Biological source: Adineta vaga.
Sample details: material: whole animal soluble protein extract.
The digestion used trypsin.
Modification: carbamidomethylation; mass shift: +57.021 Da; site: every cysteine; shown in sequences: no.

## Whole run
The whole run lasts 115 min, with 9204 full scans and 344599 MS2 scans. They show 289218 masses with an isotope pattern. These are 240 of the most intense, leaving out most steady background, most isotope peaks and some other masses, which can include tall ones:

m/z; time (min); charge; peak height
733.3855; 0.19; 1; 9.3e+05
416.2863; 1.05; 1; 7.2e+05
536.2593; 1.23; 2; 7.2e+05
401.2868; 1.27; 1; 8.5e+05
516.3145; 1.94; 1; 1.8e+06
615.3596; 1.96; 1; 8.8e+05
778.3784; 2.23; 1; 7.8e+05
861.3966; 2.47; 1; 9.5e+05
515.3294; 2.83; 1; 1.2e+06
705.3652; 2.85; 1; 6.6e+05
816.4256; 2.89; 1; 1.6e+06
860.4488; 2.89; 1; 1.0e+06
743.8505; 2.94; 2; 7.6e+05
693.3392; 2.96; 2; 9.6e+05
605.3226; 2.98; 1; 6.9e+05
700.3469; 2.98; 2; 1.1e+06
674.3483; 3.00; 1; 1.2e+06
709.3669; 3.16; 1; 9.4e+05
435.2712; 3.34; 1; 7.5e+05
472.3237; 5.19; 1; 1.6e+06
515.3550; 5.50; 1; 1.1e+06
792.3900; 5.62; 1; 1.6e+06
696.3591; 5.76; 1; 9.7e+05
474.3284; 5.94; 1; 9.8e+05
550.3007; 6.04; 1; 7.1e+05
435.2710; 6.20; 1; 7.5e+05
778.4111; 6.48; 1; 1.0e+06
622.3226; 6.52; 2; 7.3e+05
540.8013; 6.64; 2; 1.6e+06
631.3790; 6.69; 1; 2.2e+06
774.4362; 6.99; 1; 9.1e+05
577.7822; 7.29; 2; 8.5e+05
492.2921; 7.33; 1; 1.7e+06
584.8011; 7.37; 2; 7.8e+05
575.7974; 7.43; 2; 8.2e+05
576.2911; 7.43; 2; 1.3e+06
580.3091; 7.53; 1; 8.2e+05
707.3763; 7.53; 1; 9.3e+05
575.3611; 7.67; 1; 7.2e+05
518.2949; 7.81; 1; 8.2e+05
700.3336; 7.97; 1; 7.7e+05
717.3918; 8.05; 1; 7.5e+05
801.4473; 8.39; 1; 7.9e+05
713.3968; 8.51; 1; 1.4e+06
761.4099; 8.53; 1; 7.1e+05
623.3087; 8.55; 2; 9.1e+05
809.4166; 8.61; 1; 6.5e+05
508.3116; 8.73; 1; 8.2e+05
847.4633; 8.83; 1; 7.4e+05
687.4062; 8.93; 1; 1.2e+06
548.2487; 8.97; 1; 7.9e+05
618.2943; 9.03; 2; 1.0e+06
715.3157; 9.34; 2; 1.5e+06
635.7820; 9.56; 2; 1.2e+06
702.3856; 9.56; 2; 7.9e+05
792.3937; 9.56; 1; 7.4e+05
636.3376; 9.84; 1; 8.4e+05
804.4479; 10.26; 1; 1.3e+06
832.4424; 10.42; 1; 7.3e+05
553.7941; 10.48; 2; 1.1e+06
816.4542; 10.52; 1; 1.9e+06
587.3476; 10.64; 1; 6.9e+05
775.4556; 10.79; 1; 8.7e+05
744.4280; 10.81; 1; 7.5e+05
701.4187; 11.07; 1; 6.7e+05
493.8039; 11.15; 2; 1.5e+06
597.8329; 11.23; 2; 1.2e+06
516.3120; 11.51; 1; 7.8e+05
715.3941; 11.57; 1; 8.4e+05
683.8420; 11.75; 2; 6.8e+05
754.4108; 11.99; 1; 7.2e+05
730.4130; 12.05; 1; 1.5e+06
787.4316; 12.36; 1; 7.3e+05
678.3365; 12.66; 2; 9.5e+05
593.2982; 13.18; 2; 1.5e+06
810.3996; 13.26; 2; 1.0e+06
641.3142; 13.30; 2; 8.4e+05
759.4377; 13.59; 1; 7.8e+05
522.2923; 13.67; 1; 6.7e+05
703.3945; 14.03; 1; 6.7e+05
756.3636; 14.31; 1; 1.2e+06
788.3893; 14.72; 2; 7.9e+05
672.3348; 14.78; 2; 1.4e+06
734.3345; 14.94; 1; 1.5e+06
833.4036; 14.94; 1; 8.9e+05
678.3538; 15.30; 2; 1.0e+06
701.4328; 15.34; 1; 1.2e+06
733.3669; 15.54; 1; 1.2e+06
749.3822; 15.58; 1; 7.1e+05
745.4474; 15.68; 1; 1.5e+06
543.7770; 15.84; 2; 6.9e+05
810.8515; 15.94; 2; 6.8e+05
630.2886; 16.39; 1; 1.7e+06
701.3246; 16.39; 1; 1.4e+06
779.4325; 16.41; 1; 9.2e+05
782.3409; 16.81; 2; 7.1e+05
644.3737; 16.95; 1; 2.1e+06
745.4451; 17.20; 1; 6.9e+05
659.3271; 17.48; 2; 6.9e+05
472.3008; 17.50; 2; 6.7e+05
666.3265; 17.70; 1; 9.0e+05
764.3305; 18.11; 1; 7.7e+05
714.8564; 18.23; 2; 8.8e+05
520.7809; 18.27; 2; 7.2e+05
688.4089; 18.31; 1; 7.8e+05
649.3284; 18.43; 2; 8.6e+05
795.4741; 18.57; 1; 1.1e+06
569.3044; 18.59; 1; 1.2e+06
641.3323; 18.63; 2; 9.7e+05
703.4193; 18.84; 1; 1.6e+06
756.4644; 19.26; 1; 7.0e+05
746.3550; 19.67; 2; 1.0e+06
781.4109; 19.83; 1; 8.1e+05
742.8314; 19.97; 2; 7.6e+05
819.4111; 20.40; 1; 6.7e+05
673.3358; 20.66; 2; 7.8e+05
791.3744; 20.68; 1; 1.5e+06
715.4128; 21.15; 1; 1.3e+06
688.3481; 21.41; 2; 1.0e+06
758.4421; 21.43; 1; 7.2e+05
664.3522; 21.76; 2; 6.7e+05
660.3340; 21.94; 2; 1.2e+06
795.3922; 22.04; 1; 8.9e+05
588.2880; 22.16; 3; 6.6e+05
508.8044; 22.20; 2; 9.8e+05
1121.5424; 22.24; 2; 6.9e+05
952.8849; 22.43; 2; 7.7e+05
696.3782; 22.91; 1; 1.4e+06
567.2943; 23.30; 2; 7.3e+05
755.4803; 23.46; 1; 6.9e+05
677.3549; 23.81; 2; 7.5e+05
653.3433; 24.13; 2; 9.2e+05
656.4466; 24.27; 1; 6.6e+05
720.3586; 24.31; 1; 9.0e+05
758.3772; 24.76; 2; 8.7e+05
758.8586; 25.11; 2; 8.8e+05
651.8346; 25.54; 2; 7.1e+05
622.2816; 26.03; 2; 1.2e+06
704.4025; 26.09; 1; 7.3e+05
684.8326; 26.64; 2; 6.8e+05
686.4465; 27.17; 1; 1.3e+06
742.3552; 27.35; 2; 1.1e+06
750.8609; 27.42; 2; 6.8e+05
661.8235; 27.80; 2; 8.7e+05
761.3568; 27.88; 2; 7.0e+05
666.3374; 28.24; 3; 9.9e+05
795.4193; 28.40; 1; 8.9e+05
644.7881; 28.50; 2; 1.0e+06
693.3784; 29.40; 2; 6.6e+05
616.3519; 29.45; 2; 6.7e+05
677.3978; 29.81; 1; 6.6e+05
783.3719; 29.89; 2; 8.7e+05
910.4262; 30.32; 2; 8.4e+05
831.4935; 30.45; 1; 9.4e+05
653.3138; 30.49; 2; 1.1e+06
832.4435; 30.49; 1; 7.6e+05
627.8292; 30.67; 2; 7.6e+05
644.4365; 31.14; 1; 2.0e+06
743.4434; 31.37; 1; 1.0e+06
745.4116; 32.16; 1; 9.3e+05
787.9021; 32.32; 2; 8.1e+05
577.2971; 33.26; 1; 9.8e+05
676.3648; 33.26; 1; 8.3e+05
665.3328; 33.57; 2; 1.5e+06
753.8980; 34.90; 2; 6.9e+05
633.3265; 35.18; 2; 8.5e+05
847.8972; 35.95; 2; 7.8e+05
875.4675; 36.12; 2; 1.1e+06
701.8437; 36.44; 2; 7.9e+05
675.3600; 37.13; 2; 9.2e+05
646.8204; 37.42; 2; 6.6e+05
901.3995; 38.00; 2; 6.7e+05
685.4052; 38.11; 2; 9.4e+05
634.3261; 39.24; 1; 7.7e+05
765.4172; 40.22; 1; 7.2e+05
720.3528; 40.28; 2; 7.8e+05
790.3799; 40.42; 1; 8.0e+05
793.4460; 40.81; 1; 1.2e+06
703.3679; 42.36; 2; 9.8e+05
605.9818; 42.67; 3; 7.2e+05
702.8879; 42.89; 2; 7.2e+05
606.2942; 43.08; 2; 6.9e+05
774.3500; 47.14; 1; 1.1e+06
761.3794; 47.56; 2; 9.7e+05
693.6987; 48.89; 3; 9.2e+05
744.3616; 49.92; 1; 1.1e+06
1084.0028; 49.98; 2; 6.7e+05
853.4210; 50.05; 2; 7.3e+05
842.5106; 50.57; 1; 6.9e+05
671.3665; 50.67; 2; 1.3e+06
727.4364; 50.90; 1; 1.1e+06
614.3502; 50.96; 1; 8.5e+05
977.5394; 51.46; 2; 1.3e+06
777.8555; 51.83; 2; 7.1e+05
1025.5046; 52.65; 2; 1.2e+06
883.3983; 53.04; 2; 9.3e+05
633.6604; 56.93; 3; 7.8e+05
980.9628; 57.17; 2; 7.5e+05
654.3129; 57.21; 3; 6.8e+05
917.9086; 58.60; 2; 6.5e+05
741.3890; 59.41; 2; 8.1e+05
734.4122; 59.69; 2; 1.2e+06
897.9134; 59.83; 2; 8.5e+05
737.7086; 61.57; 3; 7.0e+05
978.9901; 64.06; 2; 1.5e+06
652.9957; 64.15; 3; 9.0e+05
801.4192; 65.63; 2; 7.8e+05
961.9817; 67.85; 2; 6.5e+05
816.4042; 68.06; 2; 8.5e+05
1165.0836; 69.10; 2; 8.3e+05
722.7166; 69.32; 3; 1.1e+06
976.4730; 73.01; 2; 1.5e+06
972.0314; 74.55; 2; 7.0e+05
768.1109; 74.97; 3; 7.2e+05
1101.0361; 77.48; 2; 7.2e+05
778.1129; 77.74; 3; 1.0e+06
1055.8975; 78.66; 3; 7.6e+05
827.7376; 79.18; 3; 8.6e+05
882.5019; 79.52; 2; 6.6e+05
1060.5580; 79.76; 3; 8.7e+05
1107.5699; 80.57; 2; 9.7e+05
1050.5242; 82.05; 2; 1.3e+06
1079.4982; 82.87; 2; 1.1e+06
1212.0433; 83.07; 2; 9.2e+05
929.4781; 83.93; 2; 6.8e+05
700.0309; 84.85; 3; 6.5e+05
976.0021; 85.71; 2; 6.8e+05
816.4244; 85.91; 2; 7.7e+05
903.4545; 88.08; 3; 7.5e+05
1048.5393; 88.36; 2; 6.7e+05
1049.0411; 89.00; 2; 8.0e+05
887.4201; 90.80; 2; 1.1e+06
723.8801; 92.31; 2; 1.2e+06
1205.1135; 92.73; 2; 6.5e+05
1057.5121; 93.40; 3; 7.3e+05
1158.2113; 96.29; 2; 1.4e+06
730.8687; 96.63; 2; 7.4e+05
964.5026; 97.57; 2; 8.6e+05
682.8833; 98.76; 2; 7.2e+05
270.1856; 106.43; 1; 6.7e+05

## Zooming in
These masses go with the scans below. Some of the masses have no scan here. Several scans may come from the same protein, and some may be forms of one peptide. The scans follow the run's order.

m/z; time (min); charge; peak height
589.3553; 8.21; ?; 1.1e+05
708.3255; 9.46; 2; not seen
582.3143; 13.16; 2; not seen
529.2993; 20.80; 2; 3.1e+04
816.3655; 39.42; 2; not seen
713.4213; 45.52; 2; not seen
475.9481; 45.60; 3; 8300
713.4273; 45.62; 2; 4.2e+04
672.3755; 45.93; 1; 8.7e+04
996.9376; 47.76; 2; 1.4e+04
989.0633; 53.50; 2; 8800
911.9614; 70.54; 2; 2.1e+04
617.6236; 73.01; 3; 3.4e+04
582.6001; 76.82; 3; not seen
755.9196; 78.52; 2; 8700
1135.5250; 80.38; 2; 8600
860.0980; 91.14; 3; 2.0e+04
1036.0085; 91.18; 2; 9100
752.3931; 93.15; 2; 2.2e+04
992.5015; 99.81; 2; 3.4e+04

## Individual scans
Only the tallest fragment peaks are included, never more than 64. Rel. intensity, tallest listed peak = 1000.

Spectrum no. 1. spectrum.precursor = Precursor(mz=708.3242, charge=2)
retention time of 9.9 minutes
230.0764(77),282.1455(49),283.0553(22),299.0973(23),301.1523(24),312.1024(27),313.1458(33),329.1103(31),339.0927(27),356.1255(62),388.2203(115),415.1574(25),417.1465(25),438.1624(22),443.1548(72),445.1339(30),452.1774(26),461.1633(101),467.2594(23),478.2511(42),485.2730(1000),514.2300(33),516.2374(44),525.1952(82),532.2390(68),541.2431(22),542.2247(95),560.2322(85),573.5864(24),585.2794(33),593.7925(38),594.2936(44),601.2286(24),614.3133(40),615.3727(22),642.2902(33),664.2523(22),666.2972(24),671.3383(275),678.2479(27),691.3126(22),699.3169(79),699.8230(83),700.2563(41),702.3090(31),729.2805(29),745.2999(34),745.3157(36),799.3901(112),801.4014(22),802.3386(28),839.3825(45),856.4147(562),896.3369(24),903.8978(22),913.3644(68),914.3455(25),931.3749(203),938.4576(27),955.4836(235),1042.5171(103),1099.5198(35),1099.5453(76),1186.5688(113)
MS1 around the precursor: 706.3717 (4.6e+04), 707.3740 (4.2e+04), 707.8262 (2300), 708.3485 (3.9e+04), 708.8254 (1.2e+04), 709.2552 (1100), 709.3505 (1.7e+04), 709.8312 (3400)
Peptide matches:
#1 NDNGSAGQGEPPSGK with an M+1 precursor, probability 75%
#2 NDN[+0.9840]GSAGQGEPPSGK, probability 15%
Source protein: Hydroxysteroid dehydrogenase-like protein 2 (BJG266_LOCUS20615, A0A815UFA8, Adineta steineri)
Fragment matches, assuming the first: b2 230.0764; int. PPS 282.1455; y4 388.2203; y5-H2O 467.2594; y5 485.2730; y6 614.3133; y14-NH3++ 642.2902; y7 671.3383; y8 799.3901; y9-NH3 839.3825; y9 856.4147

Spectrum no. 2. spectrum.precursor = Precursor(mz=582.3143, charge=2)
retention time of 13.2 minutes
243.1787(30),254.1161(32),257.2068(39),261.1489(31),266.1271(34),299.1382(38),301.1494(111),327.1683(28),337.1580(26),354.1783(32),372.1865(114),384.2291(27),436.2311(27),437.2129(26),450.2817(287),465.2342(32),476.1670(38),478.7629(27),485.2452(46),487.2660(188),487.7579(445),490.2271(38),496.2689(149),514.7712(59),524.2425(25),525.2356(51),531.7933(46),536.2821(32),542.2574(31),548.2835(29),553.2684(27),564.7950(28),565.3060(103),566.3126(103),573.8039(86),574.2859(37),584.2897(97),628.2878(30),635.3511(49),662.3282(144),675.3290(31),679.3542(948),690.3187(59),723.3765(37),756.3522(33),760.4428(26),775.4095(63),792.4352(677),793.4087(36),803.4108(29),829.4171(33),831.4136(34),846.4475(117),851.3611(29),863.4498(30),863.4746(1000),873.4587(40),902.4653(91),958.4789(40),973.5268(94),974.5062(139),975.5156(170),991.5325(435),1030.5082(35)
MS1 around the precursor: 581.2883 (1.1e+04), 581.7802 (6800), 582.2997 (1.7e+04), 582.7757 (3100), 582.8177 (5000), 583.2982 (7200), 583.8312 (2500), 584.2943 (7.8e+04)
Peptide matches:
#1 TAQAINDFKR, probability 99%
Source protein: Acetyl-CoA carboxylase (EDS130_LOCUS11305, A0A813NZW9, Adineta ricciae)
Fragment matches: b3 301.1494; b4-H2O 354.1783; b4 372.1865; y3 450.2817; y8-H2O++ 487.2660; y8-NH3++ 487.7579; int. INDF 490.2271; y8++ 496.2689; y9++ 531.7933; y4-NH3 548.2835; y4 565.3060; parent-NH3++ 573.8039; y5-NH3 662.3282; y5 679.3542; y6-NH3 775.4095; y6 792.4352; y7-NH3 846.4475; y7 863.4746; y8-H2O 973.5268; y8-NH3 974.5062; y8-NH3 13C 975.5156; y8 991.5325

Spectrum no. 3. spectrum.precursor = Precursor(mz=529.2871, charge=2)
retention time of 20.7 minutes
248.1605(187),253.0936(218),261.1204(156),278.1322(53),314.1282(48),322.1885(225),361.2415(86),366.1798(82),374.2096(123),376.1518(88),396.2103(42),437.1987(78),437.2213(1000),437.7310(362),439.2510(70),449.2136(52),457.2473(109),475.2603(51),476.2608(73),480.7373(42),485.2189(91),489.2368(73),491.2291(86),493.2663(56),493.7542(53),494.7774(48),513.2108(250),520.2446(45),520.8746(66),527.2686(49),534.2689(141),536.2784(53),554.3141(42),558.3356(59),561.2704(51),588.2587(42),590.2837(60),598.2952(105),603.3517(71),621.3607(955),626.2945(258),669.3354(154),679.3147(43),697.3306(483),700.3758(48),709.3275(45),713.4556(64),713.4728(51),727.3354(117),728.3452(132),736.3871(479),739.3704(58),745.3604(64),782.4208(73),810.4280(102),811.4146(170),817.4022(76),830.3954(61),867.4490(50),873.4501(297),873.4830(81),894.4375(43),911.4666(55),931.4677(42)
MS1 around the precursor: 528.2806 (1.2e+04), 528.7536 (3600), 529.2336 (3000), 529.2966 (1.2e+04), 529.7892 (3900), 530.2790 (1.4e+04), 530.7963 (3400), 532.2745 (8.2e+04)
Peptide matches:
#1 ALHDPYLTK, probability 99%
Source protein: Acetyl-CoA carboxylase (EDS130_LOCUS11305, A0A813NZW9, Adineta ricciae)
Fragment matches: y2 248.1605; int. HD 253.0936; b3 322.1885; y3 361.2415; int. LHD 366.1798; int. PYL 374.2096; int. DPY 376.1518; b4 437.2213; int. PYLT 475.2603; int. DPYL 489.2368; int. HDPY 513.2108; b5 534.2689; y5-H2O 603.3517; y5 621.3607; a6 669.3354; b6-H2O 679.3147; b6 697.3306; y6 736.3871; a7 782.4208; b7 810.4280; y7 873.4501; b8 911.4666

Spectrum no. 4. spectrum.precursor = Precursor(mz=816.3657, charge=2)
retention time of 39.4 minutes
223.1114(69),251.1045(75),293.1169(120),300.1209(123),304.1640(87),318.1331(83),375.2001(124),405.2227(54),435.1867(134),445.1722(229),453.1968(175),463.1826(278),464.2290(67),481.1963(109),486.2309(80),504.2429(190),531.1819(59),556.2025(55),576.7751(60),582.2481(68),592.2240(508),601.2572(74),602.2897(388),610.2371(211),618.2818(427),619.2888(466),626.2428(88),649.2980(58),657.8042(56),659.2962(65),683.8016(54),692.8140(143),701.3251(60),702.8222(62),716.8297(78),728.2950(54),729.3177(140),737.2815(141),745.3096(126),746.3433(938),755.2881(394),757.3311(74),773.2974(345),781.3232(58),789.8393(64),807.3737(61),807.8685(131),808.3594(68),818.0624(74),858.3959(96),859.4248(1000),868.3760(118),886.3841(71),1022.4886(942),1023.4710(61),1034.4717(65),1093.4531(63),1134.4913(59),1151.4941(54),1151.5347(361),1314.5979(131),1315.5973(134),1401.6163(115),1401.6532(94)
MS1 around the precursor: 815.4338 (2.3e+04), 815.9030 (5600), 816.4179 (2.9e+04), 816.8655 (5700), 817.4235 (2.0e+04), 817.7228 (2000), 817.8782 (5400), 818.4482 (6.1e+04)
Peptide matches:
#1 ETSYEYLQNEAER, probability 99%
Source protein: Acetyl-CoA carboxylase (EDS130_LOCUS11305, A0A813NZW9, Adineta ricciae)
Fragment matches: int. SY 251.1045; b3-H2O 300.1209; y2 304.1640; b3 318.1331; y3 375.2001; a4 453.1968; b4-H2O 463.1826; b4 481.1963; y4-H2O 486.2309; y4 504.2429; b5-H2O 592.2240; y5-NH3 601.2572; b5 610.2371; y5 618.2818; y10-NH3++ 649.2980; y10++ 657.8042; y11-NH3++ 692.8140; y11++ 701.3251; y6-NH3 729.3177; a6 745.3096; y6 746.3433; b6-H2O 755.2881; b6 773.2974; y7 859.4248; b7-H2O 868.3760; b7 886.3841; y8 1022.4886; y9-NH3 1134.4913; y9 1151.5347; y10 1314.5979; y10 13C 1315.5973; y11 1401.6163

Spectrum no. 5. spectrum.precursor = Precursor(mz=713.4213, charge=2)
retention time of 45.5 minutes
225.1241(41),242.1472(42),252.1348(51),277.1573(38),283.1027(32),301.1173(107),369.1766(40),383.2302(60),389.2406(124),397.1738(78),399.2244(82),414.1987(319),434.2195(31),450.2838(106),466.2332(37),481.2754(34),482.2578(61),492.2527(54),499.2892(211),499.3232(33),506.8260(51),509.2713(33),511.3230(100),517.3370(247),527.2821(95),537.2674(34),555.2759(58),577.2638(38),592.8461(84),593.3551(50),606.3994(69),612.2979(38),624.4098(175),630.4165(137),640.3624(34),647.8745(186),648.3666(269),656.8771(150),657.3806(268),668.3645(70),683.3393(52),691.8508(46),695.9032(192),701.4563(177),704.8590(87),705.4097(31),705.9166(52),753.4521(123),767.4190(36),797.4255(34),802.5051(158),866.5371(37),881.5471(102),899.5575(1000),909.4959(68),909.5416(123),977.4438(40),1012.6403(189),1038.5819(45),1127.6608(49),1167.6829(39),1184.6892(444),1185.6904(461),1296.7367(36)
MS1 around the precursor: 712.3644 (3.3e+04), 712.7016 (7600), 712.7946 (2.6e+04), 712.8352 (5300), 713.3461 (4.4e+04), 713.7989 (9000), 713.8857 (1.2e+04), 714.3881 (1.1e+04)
Peptide matches:
#1 IQGDLPTALKLEK, probability 99%
Source protein: Hydroxysteroid dehydrogenase-like protein 2 (BJG266_LOCUS20615, A0A815UFA8, Adineta steineri)
Fragment matches: b2-NH3 225.1241; b2 242.1472; int. LPTA 383.2302; y3 389.2406; b4-NH3 397.1738; b4 414.1987; y8++ 450.2838; a5 499.2892; y4-H2O 499.3232; y9++ 506.8260; b5-H2O 509.2713; int. PTALK 511.3230; y4 517.3370; b5 527.2821; y11++ 592.8461; int. PTALKL 624.4098; y5 630.4165; b12++ 640.3624; y12-H2O++ 647.8745; y12-NH3++ 648.3666; y12++ 656.8771; y6 701.4563; y7 802.5051; y8-H2O 881.5471; y8 899.5575; b9 909.4959; y9 1012.6403; y10 1127.6608; y11-NH3 1167.6829; y11 1184.6892; y11 13C 1185.6904

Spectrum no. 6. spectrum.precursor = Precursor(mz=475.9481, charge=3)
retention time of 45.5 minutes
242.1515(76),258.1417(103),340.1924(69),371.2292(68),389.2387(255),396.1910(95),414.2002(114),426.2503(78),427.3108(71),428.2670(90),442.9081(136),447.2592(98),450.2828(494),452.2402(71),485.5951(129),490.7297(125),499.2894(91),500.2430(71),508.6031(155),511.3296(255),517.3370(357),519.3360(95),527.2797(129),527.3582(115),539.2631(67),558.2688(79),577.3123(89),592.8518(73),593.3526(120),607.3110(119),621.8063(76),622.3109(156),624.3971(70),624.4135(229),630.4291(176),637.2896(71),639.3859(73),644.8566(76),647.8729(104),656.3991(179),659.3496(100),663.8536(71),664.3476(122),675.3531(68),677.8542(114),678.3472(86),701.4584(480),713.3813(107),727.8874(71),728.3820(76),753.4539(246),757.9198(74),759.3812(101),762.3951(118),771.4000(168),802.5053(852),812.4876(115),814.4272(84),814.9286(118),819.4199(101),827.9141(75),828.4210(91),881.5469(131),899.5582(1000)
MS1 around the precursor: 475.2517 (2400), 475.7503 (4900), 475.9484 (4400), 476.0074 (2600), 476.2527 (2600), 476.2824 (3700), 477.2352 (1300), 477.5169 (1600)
Same neutral mass as scan 5, at another charge and at about the same time. Shared peaks include that scan's b5, y3, y4, y6, y7, y8, y8++ and y11++.
Peptide matches:
#1 IQGDLPTALKLEK, probability 99%
Source protein: Hydroxysteroid dehydrogenase-like protein 2 (BJG266_LOCUS20615, A0A815UFA8, Adineta steineri)
Fragment matches: b2 242.1515; y3-H2O 371.2292; y3 389.2387; b4-H2O 396.1910; b4 414.2002; y8++ 450.2828; a5 499.2894; int. PTALK 511.3296; y4 517.3370; b5 527.2797; y11++ 592.8518; b6-NH3 607.3110; int. PTALKL 624.4135; y12-H2O++ 647.8729; y6 701.4584; y7 802.5053; y8-H2O 881.5469; y8 899.5582

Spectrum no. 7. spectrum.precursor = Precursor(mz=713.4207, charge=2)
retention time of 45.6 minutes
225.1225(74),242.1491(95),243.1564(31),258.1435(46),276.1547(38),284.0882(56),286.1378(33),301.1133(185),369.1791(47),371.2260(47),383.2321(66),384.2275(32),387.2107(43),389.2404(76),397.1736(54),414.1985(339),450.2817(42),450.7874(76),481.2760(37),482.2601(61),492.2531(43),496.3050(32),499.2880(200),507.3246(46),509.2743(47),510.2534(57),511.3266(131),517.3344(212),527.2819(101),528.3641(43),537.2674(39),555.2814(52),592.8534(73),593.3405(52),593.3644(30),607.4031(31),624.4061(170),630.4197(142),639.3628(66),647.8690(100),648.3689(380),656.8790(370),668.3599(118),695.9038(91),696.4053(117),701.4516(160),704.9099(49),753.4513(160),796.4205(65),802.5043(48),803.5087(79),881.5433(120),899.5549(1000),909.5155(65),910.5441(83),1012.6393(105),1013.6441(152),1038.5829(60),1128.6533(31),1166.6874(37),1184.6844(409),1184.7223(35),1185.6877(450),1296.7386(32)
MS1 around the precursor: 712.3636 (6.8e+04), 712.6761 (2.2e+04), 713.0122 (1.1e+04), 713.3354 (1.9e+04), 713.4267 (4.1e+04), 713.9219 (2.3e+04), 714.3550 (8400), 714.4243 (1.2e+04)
The same precursor as scan 5 and at about the same time. Shared peaks include scan 5's y6, y7, y8, y8++, y9, y11, y11++ and y12++.
Peptide matches:
#1 IQGDLPTALKLEK, probability 99%
Source protein: Hydroxysteroid dehydrogenase-like protein 2 (BJG266_LOCUS20615, A0A815UFA8, Adineta steineri)
Fragment matches: b2-NH3 225.1225; b2 242.1491; y2-H2O 258.1435; y2 276.1547; int. GDL 286.1378; int. QGD 301.1133; y3-H2O 371.2260; int. LPTA 383.2321; y3 389.2404; b4-NH3 397.1736; b4 414.1985; y8++ 450.2817; a5 499.2880; b5-H2O 509.2743; b5-NH3 510.2534; int. PTALK 511.3266; y4 517.3344; b5 527.2819; y11++ 592.8534; int. PTALKL 624.4061; y5 630.4197; y12-H2O++ 647.8690; y12-NH3++ 648.3689; y12++ 656.8790; y6 701.4516; parent-NH3++ 704.9099; b8 796.4205; y7 802.5043; y8-H2O 881.5433; y8 899.5549; b9 909.5155; y9 1012.6393; y11-H2O 1166.6874; y11 1184.6844; y11 13C 1185.6877

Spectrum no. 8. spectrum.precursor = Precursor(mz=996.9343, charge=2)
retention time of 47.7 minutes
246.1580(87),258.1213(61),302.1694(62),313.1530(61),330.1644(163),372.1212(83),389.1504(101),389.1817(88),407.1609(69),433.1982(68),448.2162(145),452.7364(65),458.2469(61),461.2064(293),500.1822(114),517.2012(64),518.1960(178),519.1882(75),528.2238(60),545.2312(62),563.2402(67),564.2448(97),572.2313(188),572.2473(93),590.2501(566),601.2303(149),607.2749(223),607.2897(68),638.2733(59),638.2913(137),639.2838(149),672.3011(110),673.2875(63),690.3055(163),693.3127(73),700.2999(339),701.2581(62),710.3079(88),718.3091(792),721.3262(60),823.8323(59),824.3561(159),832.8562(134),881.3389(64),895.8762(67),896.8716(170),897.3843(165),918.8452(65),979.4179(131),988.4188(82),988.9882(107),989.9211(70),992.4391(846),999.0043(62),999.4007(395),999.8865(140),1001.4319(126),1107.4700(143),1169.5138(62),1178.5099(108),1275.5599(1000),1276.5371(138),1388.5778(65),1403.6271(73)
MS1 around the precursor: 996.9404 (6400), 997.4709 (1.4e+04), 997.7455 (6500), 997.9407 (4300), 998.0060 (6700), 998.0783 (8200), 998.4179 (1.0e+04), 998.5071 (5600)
Peptide matches:
#1 TVEMEQPADPANFDSDAR, probability 99%
Source protein: Acetyl-CoA carboxylase (EDS130_LOCUS11305, A0A813NZW9, Adineta ricciae)
Fragment matches: y2 246.1580; a3 302.1694; b3 330.1644; int. MEQ 389.1504; y4 448.2162; b4 461.2064; int. EMEQ 518.1960; y5-H2O 545.2312; y5 563.2402; b5-H2O 572.2313; b5 590.2501; y12++ 638.2913; y13-H2O++ 693.3127; b6-H2O 700.2999; y6 710.3079; b6 718.3091; y15-NH3++ 823.8323; y7 824.3561; y16++ 896.8716; parent-NH3++ 988.4188; y9 992.4391; b9 1001.4319; y10 1107.4700; b11 1169.5138; y11 1178.5099; y12 1275.5599; y13 1403.6271

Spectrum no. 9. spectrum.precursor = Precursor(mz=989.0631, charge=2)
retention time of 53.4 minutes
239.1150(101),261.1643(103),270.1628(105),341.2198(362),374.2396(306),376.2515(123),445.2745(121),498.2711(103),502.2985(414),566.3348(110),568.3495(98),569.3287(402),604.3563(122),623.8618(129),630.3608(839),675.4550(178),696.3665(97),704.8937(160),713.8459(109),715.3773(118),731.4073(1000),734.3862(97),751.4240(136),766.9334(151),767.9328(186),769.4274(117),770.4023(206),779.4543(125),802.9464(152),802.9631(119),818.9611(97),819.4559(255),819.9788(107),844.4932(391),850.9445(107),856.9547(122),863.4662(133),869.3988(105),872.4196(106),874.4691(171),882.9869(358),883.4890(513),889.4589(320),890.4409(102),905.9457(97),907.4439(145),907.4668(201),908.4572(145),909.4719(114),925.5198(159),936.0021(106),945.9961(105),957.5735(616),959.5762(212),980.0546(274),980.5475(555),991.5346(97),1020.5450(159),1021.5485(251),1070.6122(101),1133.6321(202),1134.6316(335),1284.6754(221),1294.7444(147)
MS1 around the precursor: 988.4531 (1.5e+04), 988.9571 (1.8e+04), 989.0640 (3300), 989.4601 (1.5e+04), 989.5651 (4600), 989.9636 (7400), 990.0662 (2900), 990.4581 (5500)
Peptide matches:
#1 VIQVENSHIILTGAGALNK, probability 99%
Source protein: Acetyl-CoA carboxylase (EDS130_LOCUS11305, A0A813NZW9, Adineta ricciae)
Fragment matches: b3 341.2198; y3 374.2396; y4 445.2745; y5 502.2985; b5 569.3287; y12++ 604.3563; b11++ 623.8618; y7 630.3608; y14++ 704.8937; y8 731.4073; b15++ 766.9334; y15++ 769.4274; b7 770.4023; y16++ 818.9611; y9 844.4932; y17-NH3++ 874.4691; y17++ 882.9869; y17++ 13C 883.4890; b8-H2O 889.4589; b8-NH3 890.4409; b8 907.4668; y10 957.5735; parent-H2O++ 980.0546; parent-NH3++ 980.5475; b9 1020.5450; b10 1133.6321; y13 1294.7444

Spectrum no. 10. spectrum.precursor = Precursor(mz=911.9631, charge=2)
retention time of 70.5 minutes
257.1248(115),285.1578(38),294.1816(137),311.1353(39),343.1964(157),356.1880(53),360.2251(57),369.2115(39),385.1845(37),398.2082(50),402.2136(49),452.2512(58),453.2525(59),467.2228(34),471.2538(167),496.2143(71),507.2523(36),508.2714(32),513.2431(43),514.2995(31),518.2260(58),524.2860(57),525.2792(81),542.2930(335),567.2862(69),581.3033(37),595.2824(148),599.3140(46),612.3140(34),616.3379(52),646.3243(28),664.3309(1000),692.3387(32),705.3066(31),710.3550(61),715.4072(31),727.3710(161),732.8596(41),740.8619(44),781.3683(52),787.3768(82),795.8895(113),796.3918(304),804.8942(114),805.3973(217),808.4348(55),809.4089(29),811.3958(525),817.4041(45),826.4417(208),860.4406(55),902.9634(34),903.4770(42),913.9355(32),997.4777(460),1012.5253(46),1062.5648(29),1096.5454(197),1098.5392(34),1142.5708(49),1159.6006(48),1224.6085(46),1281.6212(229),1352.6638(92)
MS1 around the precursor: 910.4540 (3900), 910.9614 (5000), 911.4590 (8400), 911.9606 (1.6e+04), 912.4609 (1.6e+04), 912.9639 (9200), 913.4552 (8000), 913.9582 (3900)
Peptide matches:
#1 TIQQAGQVWFPDSAFK, probability 99%
Source protein: Acetyl-CoA carboxylase (EDS130_LOCUS11305, A0A813NZW9, Adineta ricciae)
Fragment matches: int. QQ 257.1248; int. GQV 285.1578; y2 294.1816; b3 343.1964; int. QQAG 385.1845; y4 452.2512; b4-H2O 453.2525; b4 471.2538; a5 514.2995; int. PDSAF 518.2260; b5-H2O 524.2860; b5 542.2930; y5 567.2862; b6-H2O 581.3033; b6 599.3140; y6-H2O 646.3243; y6 664.3309; b7-NH3 710.3550; b7 727.3710; y13++ 740.8619; y14-H2O++ 795.8895; y14-NH3++ 796.3918; y14++ 804.8942; y14++ 13C 805.3973; b8-H2O 808.4348; b8-NH3 809.4089; y7 811.3958; b8 826.4417; parent-H2O++ 902.9634; y8 997.4777; b9 1012.5253; y9 1096.5454; b10-NH3 1142.5708; b10 1159.6006; y10 1224.6085; y11 1281.6212; y12 1352.6638

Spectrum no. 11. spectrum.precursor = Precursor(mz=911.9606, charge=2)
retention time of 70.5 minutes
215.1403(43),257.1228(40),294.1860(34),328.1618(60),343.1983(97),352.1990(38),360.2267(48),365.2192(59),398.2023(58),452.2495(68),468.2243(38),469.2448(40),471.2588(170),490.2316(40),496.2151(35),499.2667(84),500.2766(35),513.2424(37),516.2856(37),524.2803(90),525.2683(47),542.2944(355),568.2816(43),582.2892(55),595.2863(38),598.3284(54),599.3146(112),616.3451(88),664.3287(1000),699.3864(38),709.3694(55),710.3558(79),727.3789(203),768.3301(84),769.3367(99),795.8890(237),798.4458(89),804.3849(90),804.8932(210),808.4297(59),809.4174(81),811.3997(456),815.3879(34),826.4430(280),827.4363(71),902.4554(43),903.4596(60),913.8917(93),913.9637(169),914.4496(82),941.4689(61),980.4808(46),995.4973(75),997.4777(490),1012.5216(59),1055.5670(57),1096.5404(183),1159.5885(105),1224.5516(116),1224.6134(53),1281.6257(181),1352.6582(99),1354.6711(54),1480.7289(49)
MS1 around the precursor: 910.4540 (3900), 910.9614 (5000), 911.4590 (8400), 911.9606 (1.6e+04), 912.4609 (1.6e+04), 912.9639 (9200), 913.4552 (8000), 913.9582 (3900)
The same precursor as scan 10 and at about the same time. The peaks in common include that scan's y6, y7, y8, y9, y10, y11, y12 and y14++.
Peptide matches:
#1 TIQQAGQVWFPDSAFK, probability 99%
Source protein: Acetyl-CoA carboxylase (EDS130_LOCUS11305, A0A813NZW9, Adineta ricciae)
Fragment matches: b2 215.1403; int. QQ 257.1228; y2 294.1860; int. QQA 328.1618; b3 343.1983; y3 365.2192; y4 452.2495; b4 471.2588; y8-H2O++ 490.2316; b5-H2O 524.2803; b5-NH3 525.2683; b5 542.2944; b6-NH3 582.2892; b6 599.3146; y6 664.3287; b7-H2O 709.3694; b7-NH3 710.3558; b7 727.3789; y14-H2O++ 795.8890; a8 798.4458; y14++ 804.8932; b8-H2O 808.4297; b8-NH3 809.4174; y7 811.3997; b8 826.4430; parent-NH3++ 903.4596; b9-NH3 995.4973; y8 997.4777; b9 1012.5216; y9 1096.5404; b10 1159.5885; y10 1224.6134; y11 1281.6257; y12 1352.6582; y13 1480.7289

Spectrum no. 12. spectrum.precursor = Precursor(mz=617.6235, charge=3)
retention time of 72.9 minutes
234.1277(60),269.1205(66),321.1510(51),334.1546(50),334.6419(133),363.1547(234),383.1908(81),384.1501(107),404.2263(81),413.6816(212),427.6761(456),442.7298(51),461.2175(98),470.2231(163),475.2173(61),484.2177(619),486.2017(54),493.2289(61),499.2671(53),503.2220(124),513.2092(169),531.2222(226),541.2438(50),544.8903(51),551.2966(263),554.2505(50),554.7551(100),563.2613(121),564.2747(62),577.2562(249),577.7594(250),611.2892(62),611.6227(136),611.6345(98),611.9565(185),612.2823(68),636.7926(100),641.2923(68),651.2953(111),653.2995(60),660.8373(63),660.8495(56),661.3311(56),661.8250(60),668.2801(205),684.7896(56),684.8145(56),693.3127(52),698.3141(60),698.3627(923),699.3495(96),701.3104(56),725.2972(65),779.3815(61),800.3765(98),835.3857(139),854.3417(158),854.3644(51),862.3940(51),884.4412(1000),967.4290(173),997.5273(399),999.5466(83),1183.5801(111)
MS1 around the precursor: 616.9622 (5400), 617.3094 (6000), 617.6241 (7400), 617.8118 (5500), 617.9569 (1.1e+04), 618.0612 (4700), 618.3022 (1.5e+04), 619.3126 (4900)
Peptide matches: no peptide assigned

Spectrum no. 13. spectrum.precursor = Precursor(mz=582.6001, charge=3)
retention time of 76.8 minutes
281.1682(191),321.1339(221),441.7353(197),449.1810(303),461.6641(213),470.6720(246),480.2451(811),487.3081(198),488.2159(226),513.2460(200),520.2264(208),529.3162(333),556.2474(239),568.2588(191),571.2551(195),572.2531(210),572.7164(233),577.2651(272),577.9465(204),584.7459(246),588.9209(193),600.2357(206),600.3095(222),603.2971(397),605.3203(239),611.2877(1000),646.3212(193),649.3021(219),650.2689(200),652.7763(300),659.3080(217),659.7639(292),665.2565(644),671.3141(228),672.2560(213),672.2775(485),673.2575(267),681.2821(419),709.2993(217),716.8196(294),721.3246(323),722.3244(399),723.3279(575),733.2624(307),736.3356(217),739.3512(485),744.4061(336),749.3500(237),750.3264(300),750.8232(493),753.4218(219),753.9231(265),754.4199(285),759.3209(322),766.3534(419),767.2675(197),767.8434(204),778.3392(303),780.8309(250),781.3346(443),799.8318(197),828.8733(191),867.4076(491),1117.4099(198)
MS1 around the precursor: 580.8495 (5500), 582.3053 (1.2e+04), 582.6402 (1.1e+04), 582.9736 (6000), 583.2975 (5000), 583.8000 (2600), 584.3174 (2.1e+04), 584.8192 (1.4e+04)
Peptide matches: unknown

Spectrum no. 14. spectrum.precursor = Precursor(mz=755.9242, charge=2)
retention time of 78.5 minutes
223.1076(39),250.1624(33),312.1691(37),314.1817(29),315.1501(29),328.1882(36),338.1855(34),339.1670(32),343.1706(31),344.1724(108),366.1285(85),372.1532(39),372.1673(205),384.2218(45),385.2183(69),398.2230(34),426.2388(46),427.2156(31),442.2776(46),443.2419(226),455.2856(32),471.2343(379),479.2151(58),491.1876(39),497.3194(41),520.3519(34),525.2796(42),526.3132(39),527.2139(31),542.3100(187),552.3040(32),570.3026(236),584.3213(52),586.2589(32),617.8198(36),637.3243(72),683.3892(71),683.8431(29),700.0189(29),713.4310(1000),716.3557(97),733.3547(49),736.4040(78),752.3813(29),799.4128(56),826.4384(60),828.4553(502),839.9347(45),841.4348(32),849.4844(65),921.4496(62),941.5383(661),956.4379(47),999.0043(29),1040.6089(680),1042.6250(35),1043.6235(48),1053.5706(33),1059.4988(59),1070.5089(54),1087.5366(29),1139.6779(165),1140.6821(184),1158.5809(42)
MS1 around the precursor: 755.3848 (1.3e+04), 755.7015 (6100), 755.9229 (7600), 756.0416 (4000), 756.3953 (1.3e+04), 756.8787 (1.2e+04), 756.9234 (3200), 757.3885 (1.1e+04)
Peptide matches:
#1 GGAWVVIDPTINLR, probability 90%
Source protein: Acetyl-CoA carboxylase (EDS130_LOCUS11305, A0A813NZW9, Adineta ricciae)
Fragment matches: int. VID 328.1882; a4 344.1724; b4 372.1673; y3-NH3 385.2183; int. IDPT 427.2156; a5 443.2419; b5 471.2343; y4-H2O 497.3194; a6 542.3100; b6 570.3026; b7 683.3892; y6 713.4310; y7 828.4553; y8 941.5383; y9 1040.6089; y10 1139.6779; y10 13C 1140.6821

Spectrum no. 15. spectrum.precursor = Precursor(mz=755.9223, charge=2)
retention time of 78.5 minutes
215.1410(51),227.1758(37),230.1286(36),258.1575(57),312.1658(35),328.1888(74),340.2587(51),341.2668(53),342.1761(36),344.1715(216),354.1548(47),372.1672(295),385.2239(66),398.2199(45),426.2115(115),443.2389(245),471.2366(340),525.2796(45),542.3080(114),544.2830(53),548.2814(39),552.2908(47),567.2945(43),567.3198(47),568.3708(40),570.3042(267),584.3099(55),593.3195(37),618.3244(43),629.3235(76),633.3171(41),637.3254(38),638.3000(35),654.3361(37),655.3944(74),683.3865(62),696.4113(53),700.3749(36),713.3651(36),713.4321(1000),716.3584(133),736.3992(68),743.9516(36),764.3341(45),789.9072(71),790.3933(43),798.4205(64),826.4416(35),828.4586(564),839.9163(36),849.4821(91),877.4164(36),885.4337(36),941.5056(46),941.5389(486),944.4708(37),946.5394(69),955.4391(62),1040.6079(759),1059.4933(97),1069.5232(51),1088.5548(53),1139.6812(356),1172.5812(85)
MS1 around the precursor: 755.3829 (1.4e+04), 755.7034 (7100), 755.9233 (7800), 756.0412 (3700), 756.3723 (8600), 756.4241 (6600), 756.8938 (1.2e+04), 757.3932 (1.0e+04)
Same precursor as scan 14 and at about the same time. The peaks in common include that scan's b5, b6, b7, y6, y7, y8, y9 and y10.
Peptide matches:
#1 GGAWVVIDPTINLR, probability 90%
Source protein: Acetyl-CoA carboxylase (EDS130_LOCUS11305, A0A813NZW9, Adineta ricciae)
Fragment matches: int. TI 215.1410; int. VID 328.1888; a4 344.1715; b4-H2O 354.1548; b4 372.1672; y3-NH3 385.2239; a5 443.2389; b5 471.2366; a6 542.3080; b6-H2O 552.2908; b6 570.3042; a7 655.3944; b7 683.3865; y6-NH3 696.4113; y6 713.4321; b8 798.4205; y7 828.4586; y8 941.5389; y9 1040.6079; y10 1139.6812

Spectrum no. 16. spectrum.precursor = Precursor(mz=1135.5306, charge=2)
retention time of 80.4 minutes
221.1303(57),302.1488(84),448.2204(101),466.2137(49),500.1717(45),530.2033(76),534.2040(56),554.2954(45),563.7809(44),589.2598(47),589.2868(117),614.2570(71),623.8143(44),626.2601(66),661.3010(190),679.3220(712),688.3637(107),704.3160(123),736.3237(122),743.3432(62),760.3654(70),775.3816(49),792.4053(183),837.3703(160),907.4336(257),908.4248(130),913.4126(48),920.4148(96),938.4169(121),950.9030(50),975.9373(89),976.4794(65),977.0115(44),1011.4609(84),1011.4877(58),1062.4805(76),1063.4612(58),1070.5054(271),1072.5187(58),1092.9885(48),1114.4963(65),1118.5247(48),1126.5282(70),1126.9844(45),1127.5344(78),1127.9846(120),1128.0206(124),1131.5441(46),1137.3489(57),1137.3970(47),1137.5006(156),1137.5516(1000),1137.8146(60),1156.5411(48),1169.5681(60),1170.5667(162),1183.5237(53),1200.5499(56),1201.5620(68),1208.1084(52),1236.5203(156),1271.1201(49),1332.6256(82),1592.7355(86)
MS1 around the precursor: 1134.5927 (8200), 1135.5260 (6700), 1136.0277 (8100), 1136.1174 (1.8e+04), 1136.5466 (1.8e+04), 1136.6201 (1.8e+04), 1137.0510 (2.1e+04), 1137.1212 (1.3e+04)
Peptide matches:
#1 FTAQSNSTTYVYDLPEMFR, probability 99%
Source protein: Acetyl-CoA carboxylase (EDS130_LOCUS11305, A0A813NZW9, Adineta ricciae)
Fragment matches: a2 221.1303; b3-H2O 302.1488; b4 448.2204; y5 679.3220; b7 736.3237; y6-NH3 775.3816; y6 792.4053; b8 837.3703; y7 907.4336; b9-H2O 920.4148; b9 938.4169; y16++ 975.9373; y17++ 1011.4609; y8 1070.5054; parent-H2O++ 1126.5282; y9 1169.5681; b11-NH3 1183.5237; b11 1200.5499; b11 13C 1201.5620; y10 1332.6256

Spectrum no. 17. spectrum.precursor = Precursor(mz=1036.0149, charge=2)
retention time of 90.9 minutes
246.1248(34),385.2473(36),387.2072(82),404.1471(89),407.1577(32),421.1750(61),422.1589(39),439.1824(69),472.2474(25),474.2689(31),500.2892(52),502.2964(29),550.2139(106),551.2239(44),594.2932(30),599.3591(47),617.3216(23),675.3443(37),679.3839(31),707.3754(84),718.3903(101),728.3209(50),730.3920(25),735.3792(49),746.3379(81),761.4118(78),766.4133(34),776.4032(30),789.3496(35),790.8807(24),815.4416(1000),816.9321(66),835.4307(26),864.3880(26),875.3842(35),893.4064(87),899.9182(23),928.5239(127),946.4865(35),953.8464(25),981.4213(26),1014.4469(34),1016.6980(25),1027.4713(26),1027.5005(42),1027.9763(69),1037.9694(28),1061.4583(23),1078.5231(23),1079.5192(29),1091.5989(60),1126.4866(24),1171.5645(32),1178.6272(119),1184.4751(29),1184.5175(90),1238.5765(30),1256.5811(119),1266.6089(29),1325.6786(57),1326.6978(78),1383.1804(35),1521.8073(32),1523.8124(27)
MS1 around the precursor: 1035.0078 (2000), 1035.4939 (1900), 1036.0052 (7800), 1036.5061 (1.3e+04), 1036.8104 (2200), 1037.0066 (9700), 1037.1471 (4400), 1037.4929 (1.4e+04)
Peptide matches:
#1 EYEQPVFSYIPPFGELR, probability 99%
Source protein: Acetyl-CoA carboxylase (EDS130_LOCUS11305, A0A813NZW9, Adineta ricciae)
Fragment matches: b3-H2O 404.1471; int. YEQ 421.1750; b3 422.1589; y4 474.2689; b4 550.2139; int. PVFSY 594.2932; int. PVFSYI 707.3754; y6 718.3903; b6-H2O 728.3209; b6 746.3379; y13++ 761.4118; y7 815.4416; y14-NH3++ 816.9321; b7-H2O 875.3842; b7 893.4064; y8 928.5239; parent-NH3++ 1027.5005; y9 1091.5989; b9-NH3 1126.4866; y10 1178.6272; b10-H2O 1238.5765; b10 1256.5811; y11 1325.6786; y13 1521.8073

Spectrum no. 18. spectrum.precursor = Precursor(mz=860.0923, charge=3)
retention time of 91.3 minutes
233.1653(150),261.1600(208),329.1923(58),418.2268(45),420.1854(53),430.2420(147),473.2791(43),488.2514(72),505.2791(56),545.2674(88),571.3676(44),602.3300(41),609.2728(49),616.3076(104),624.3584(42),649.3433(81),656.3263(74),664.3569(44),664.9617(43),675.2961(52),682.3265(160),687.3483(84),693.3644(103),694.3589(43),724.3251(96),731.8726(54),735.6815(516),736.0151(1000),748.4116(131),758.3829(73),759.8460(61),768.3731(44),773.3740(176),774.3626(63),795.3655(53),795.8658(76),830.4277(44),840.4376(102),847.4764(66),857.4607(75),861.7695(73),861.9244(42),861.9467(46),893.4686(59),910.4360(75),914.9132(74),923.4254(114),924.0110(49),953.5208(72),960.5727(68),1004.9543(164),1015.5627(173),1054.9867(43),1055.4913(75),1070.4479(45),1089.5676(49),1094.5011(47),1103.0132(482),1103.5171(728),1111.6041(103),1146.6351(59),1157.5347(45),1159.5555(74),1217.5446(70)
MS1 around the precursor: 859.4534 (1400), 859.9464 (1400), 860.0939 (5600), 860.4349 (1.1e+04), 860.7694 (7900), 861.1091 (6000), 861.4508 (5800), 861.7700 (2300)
Peptide matches:
#1 FLLPVYQQAAVMFCDLHDTPGR, probability 99%
Source protein: Acetyl-CoA carboxylase (EDS130_LOCUS11305, A0A813NZW9, Adineta ricciae)
Fragment matches: a2 233.1653; b2 261.1600; y3 329.1923; int. YQQ 420.1854; y4 430.2420; int. LPVY 473.2791; int. PVYQ 488.2514; y5 545.2674; y10++ 609.2728; int. PVYQQ 616.3076; y6 682.3265; int. PVYQQA 687.3483; y12++ 724.3251; y19+++ 735.6815; y19+++ 13C 736.0151; y13++ 759.8460; y20+++ 773.3740; y14++ 795.3655; y14++ 13C 795.8658; y8 910.4360; y16-NH3++ 914.9132; y16++ 923.4254; y17++ 1004.9543; y19-NH3++ 1094.5011; y19++ 1103.0132; y19++ 13C 1103.5171; y20++ 1159.5555; y10 1217.5446

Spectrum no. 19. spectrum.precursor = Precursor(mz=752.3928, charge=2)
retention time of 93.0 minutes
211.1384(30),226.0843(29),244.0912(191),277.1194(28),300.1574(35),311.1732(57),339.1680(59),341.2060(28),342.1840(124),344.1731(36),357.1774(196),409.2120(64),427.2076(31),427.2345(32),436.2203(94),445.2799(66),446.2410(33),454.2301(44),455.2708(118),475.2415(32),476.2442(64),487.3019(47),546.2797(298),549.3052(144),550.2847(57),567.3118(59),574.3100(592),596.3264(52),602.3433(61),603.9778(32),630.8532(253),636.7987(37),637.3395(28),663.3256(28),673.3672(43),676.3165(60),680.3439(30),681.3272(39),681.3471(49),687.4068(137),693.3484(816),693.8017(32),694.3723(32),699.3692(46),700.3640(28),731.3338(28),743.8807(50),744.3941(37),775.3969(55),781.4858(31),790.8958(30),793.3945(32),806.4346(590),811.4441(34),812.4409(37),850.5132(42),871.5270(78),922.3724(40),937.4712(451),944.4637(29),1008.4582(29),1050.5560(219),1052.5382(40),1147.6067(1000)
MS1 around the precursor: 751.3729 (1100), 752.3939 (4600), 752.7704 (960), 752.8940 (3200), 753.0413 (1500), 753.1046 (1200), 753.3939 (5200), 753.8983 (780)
Peptide matches:
#1 ENLPLMIFANWR, probability 99%
Source protein: Acetyl-CoA carboxylase (EDS130_LOCUS11305, A0A813NZW9, Adineta ricciae)
Fragment matches: b2-H2O 226.0843; b2 244.0912; b3-H2O 339.1680; int. PLM 342.1840; y2-NH3 344.1731; b3 357.1774; b4-H2O 436.2203; int. IFAN 446.2410; b4 454.2301; int. LPLM 455.2708; y3 475.2415; y4 546.2797; b5-H2O 549.3052; b5-NH3 550.2847; b5 567.3118; y9++ 574.3100; y10++ 630.8532; y5-NH3 676.3165; b6-H2O 680.3439; b6-NH3 681.3272; y5 693.3484; parent-NH3++ 743.8807; y6 806.4346; b7 811.4441; y7 937.4712; y8 1050.5560; y9 1147.6067

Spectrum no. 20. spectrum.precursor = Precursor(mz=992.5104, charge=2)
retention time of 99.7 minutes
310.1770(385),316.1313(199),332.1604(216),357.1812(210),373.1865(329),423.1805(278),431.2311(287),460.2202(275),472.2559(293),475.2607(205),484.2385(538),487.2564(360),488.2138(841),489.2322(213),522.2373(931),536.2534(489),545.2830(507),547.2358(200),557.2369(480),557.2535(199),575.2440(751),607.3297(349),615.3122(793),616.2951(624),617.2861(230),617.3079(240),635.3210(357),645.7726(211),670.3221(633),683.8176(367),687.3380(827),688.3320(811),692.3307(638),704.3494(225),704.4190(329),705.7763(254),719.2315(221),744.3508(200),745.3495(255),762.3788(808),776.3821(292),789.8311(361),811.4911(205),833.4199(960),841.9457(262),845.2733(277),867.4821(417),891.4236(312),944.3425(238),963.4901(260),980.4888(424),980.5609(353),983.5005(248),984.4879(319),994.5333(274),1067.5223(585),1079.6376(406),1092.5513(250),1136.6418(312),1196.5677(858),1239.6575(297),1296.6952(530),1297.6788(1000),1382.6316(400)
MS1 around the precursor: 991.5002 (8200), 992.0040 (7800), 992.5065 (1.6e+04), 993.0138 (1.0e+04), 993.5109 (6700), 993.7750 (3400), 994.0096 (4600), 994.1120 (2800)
Peptide matches:
#1 SDVWSLGCVLYELTTLK, probability 99%
Source protein: non-specific serine/threonine protein kinase (EDS130_LOCUS26381, A0A815CH95, Adineta ricciae)
Fragment matches: int. VWS 373.1865; a4 460.2202; b4 488.2138; int. CVLY 536.2534; b5-H2O 557.2369; b5 575.2440; b6-H2O 670.3221; b6 688.3320; y6 704.4190; b7 745.3495; y14-NH3++ 833.4199; y14++ 841.9457; y7 867.4821; y8 980.5609; parent-H2O++ 983.5005; y9 1079.6376; y10 1239.6575; y11 1296.6952

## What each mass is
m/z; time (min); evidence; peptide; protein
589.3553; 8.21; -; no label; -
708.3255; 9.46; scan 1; NDNGSAGQGEPPSGK with an M+1 precursor (uncertain); Hydroxysteroid dehydrogenase-like protein 2 (A0A815UFA8)
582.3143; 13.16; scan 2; TAQAINDFKR; Acetyl-CoA carboxylase (A0A813NZW9)
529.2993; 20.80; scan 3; ALHDPYLTK; Acetyl-CoA carboxylase (A0A813NZW9)
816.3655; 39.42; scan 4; ETSYEYLQNEAER; Acetyl-CoA carboxylase (A0A813NZW9)
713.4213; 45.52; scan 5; IQGDLPTALKLEK; Hydroxysteroid dehydrogenase-like protein 2 (A0A815UFA8)
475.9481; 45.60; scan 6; IQGDLPTALKLEK; Hydroxysteroid dehydrogenase-like protein 2 (A0A815UFA8)
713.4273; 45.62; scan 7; IQGDLPTALKLEK; Hydroxysteroid dehydrogenase-like protein 2 (A0A815UFA8)
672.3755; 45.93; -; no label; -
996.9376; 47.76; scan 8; TVEMEQPADPANFDSDAR; Acetyl-CoA carboxylase (A0A813NZW9)
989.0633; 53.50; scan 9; VIQVENSHIILTGAGALNK; Acetyl-CoA carboxylase (A0A813NZW9)
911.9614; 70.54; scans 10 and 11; TIQQAGQVWFPDSAFK; Acetyl-CoA carboxylase (A0A813NZW9)
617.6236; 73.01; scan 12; no label; -
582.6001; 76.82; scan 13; no label; -
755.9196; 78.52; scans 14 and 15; GGAWVVIDPTINLR; Acetyl-CoA carboxylase (A0A813NZW9)
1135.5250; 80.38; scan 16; FTAQSNSTTYVYDLPEMFR; Acetyl-CoA carboxylase (A0A813NZW9)
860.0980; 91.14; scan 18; FLLPVYQQAAVMFCDLHDTPGR; Acetyl-CoA carboxylase (A0A813NZW9)
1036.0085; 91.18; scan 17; EYEQPVFSYIPPFGELR; Acetyl-CoA carboxylase (A0A813NZW9)
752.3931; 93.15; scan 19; ENLPLMIFANWR; Acetyl-CoA carboxylase (A0A813NZW9)
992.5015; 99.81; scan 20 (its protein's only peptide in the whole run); SDVWSLGCVLYELTTLK; non-specific serine/threonine protein kinase (A0A815CH95) (rests on one peptide)

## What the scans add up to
- Scans 1, 5, 6 and 7: 2 peptides of Hydroxysteroid dehydrogenase-like protein 2 (BJG266_LOCUS20615, A0A815UFA8, Adineta steineri). These scans cover residues 342-356 and 389-401 of its 411 residues.
- Scans 2, 3, 4, 8, 9, 10, 11, 14, 15, 16, 17, 18 and 19: 11 peptides of Acetyl-CoA carboxylase (EDS130_LOCUS11305, A0A813NZW9, Adineta ricciae). These scans cover residues 1436-1448, 1574-1582, 1590-1608, 1905-1923, 2073-2128, 2154-2184 and 2256-2277 of its 2419 residues.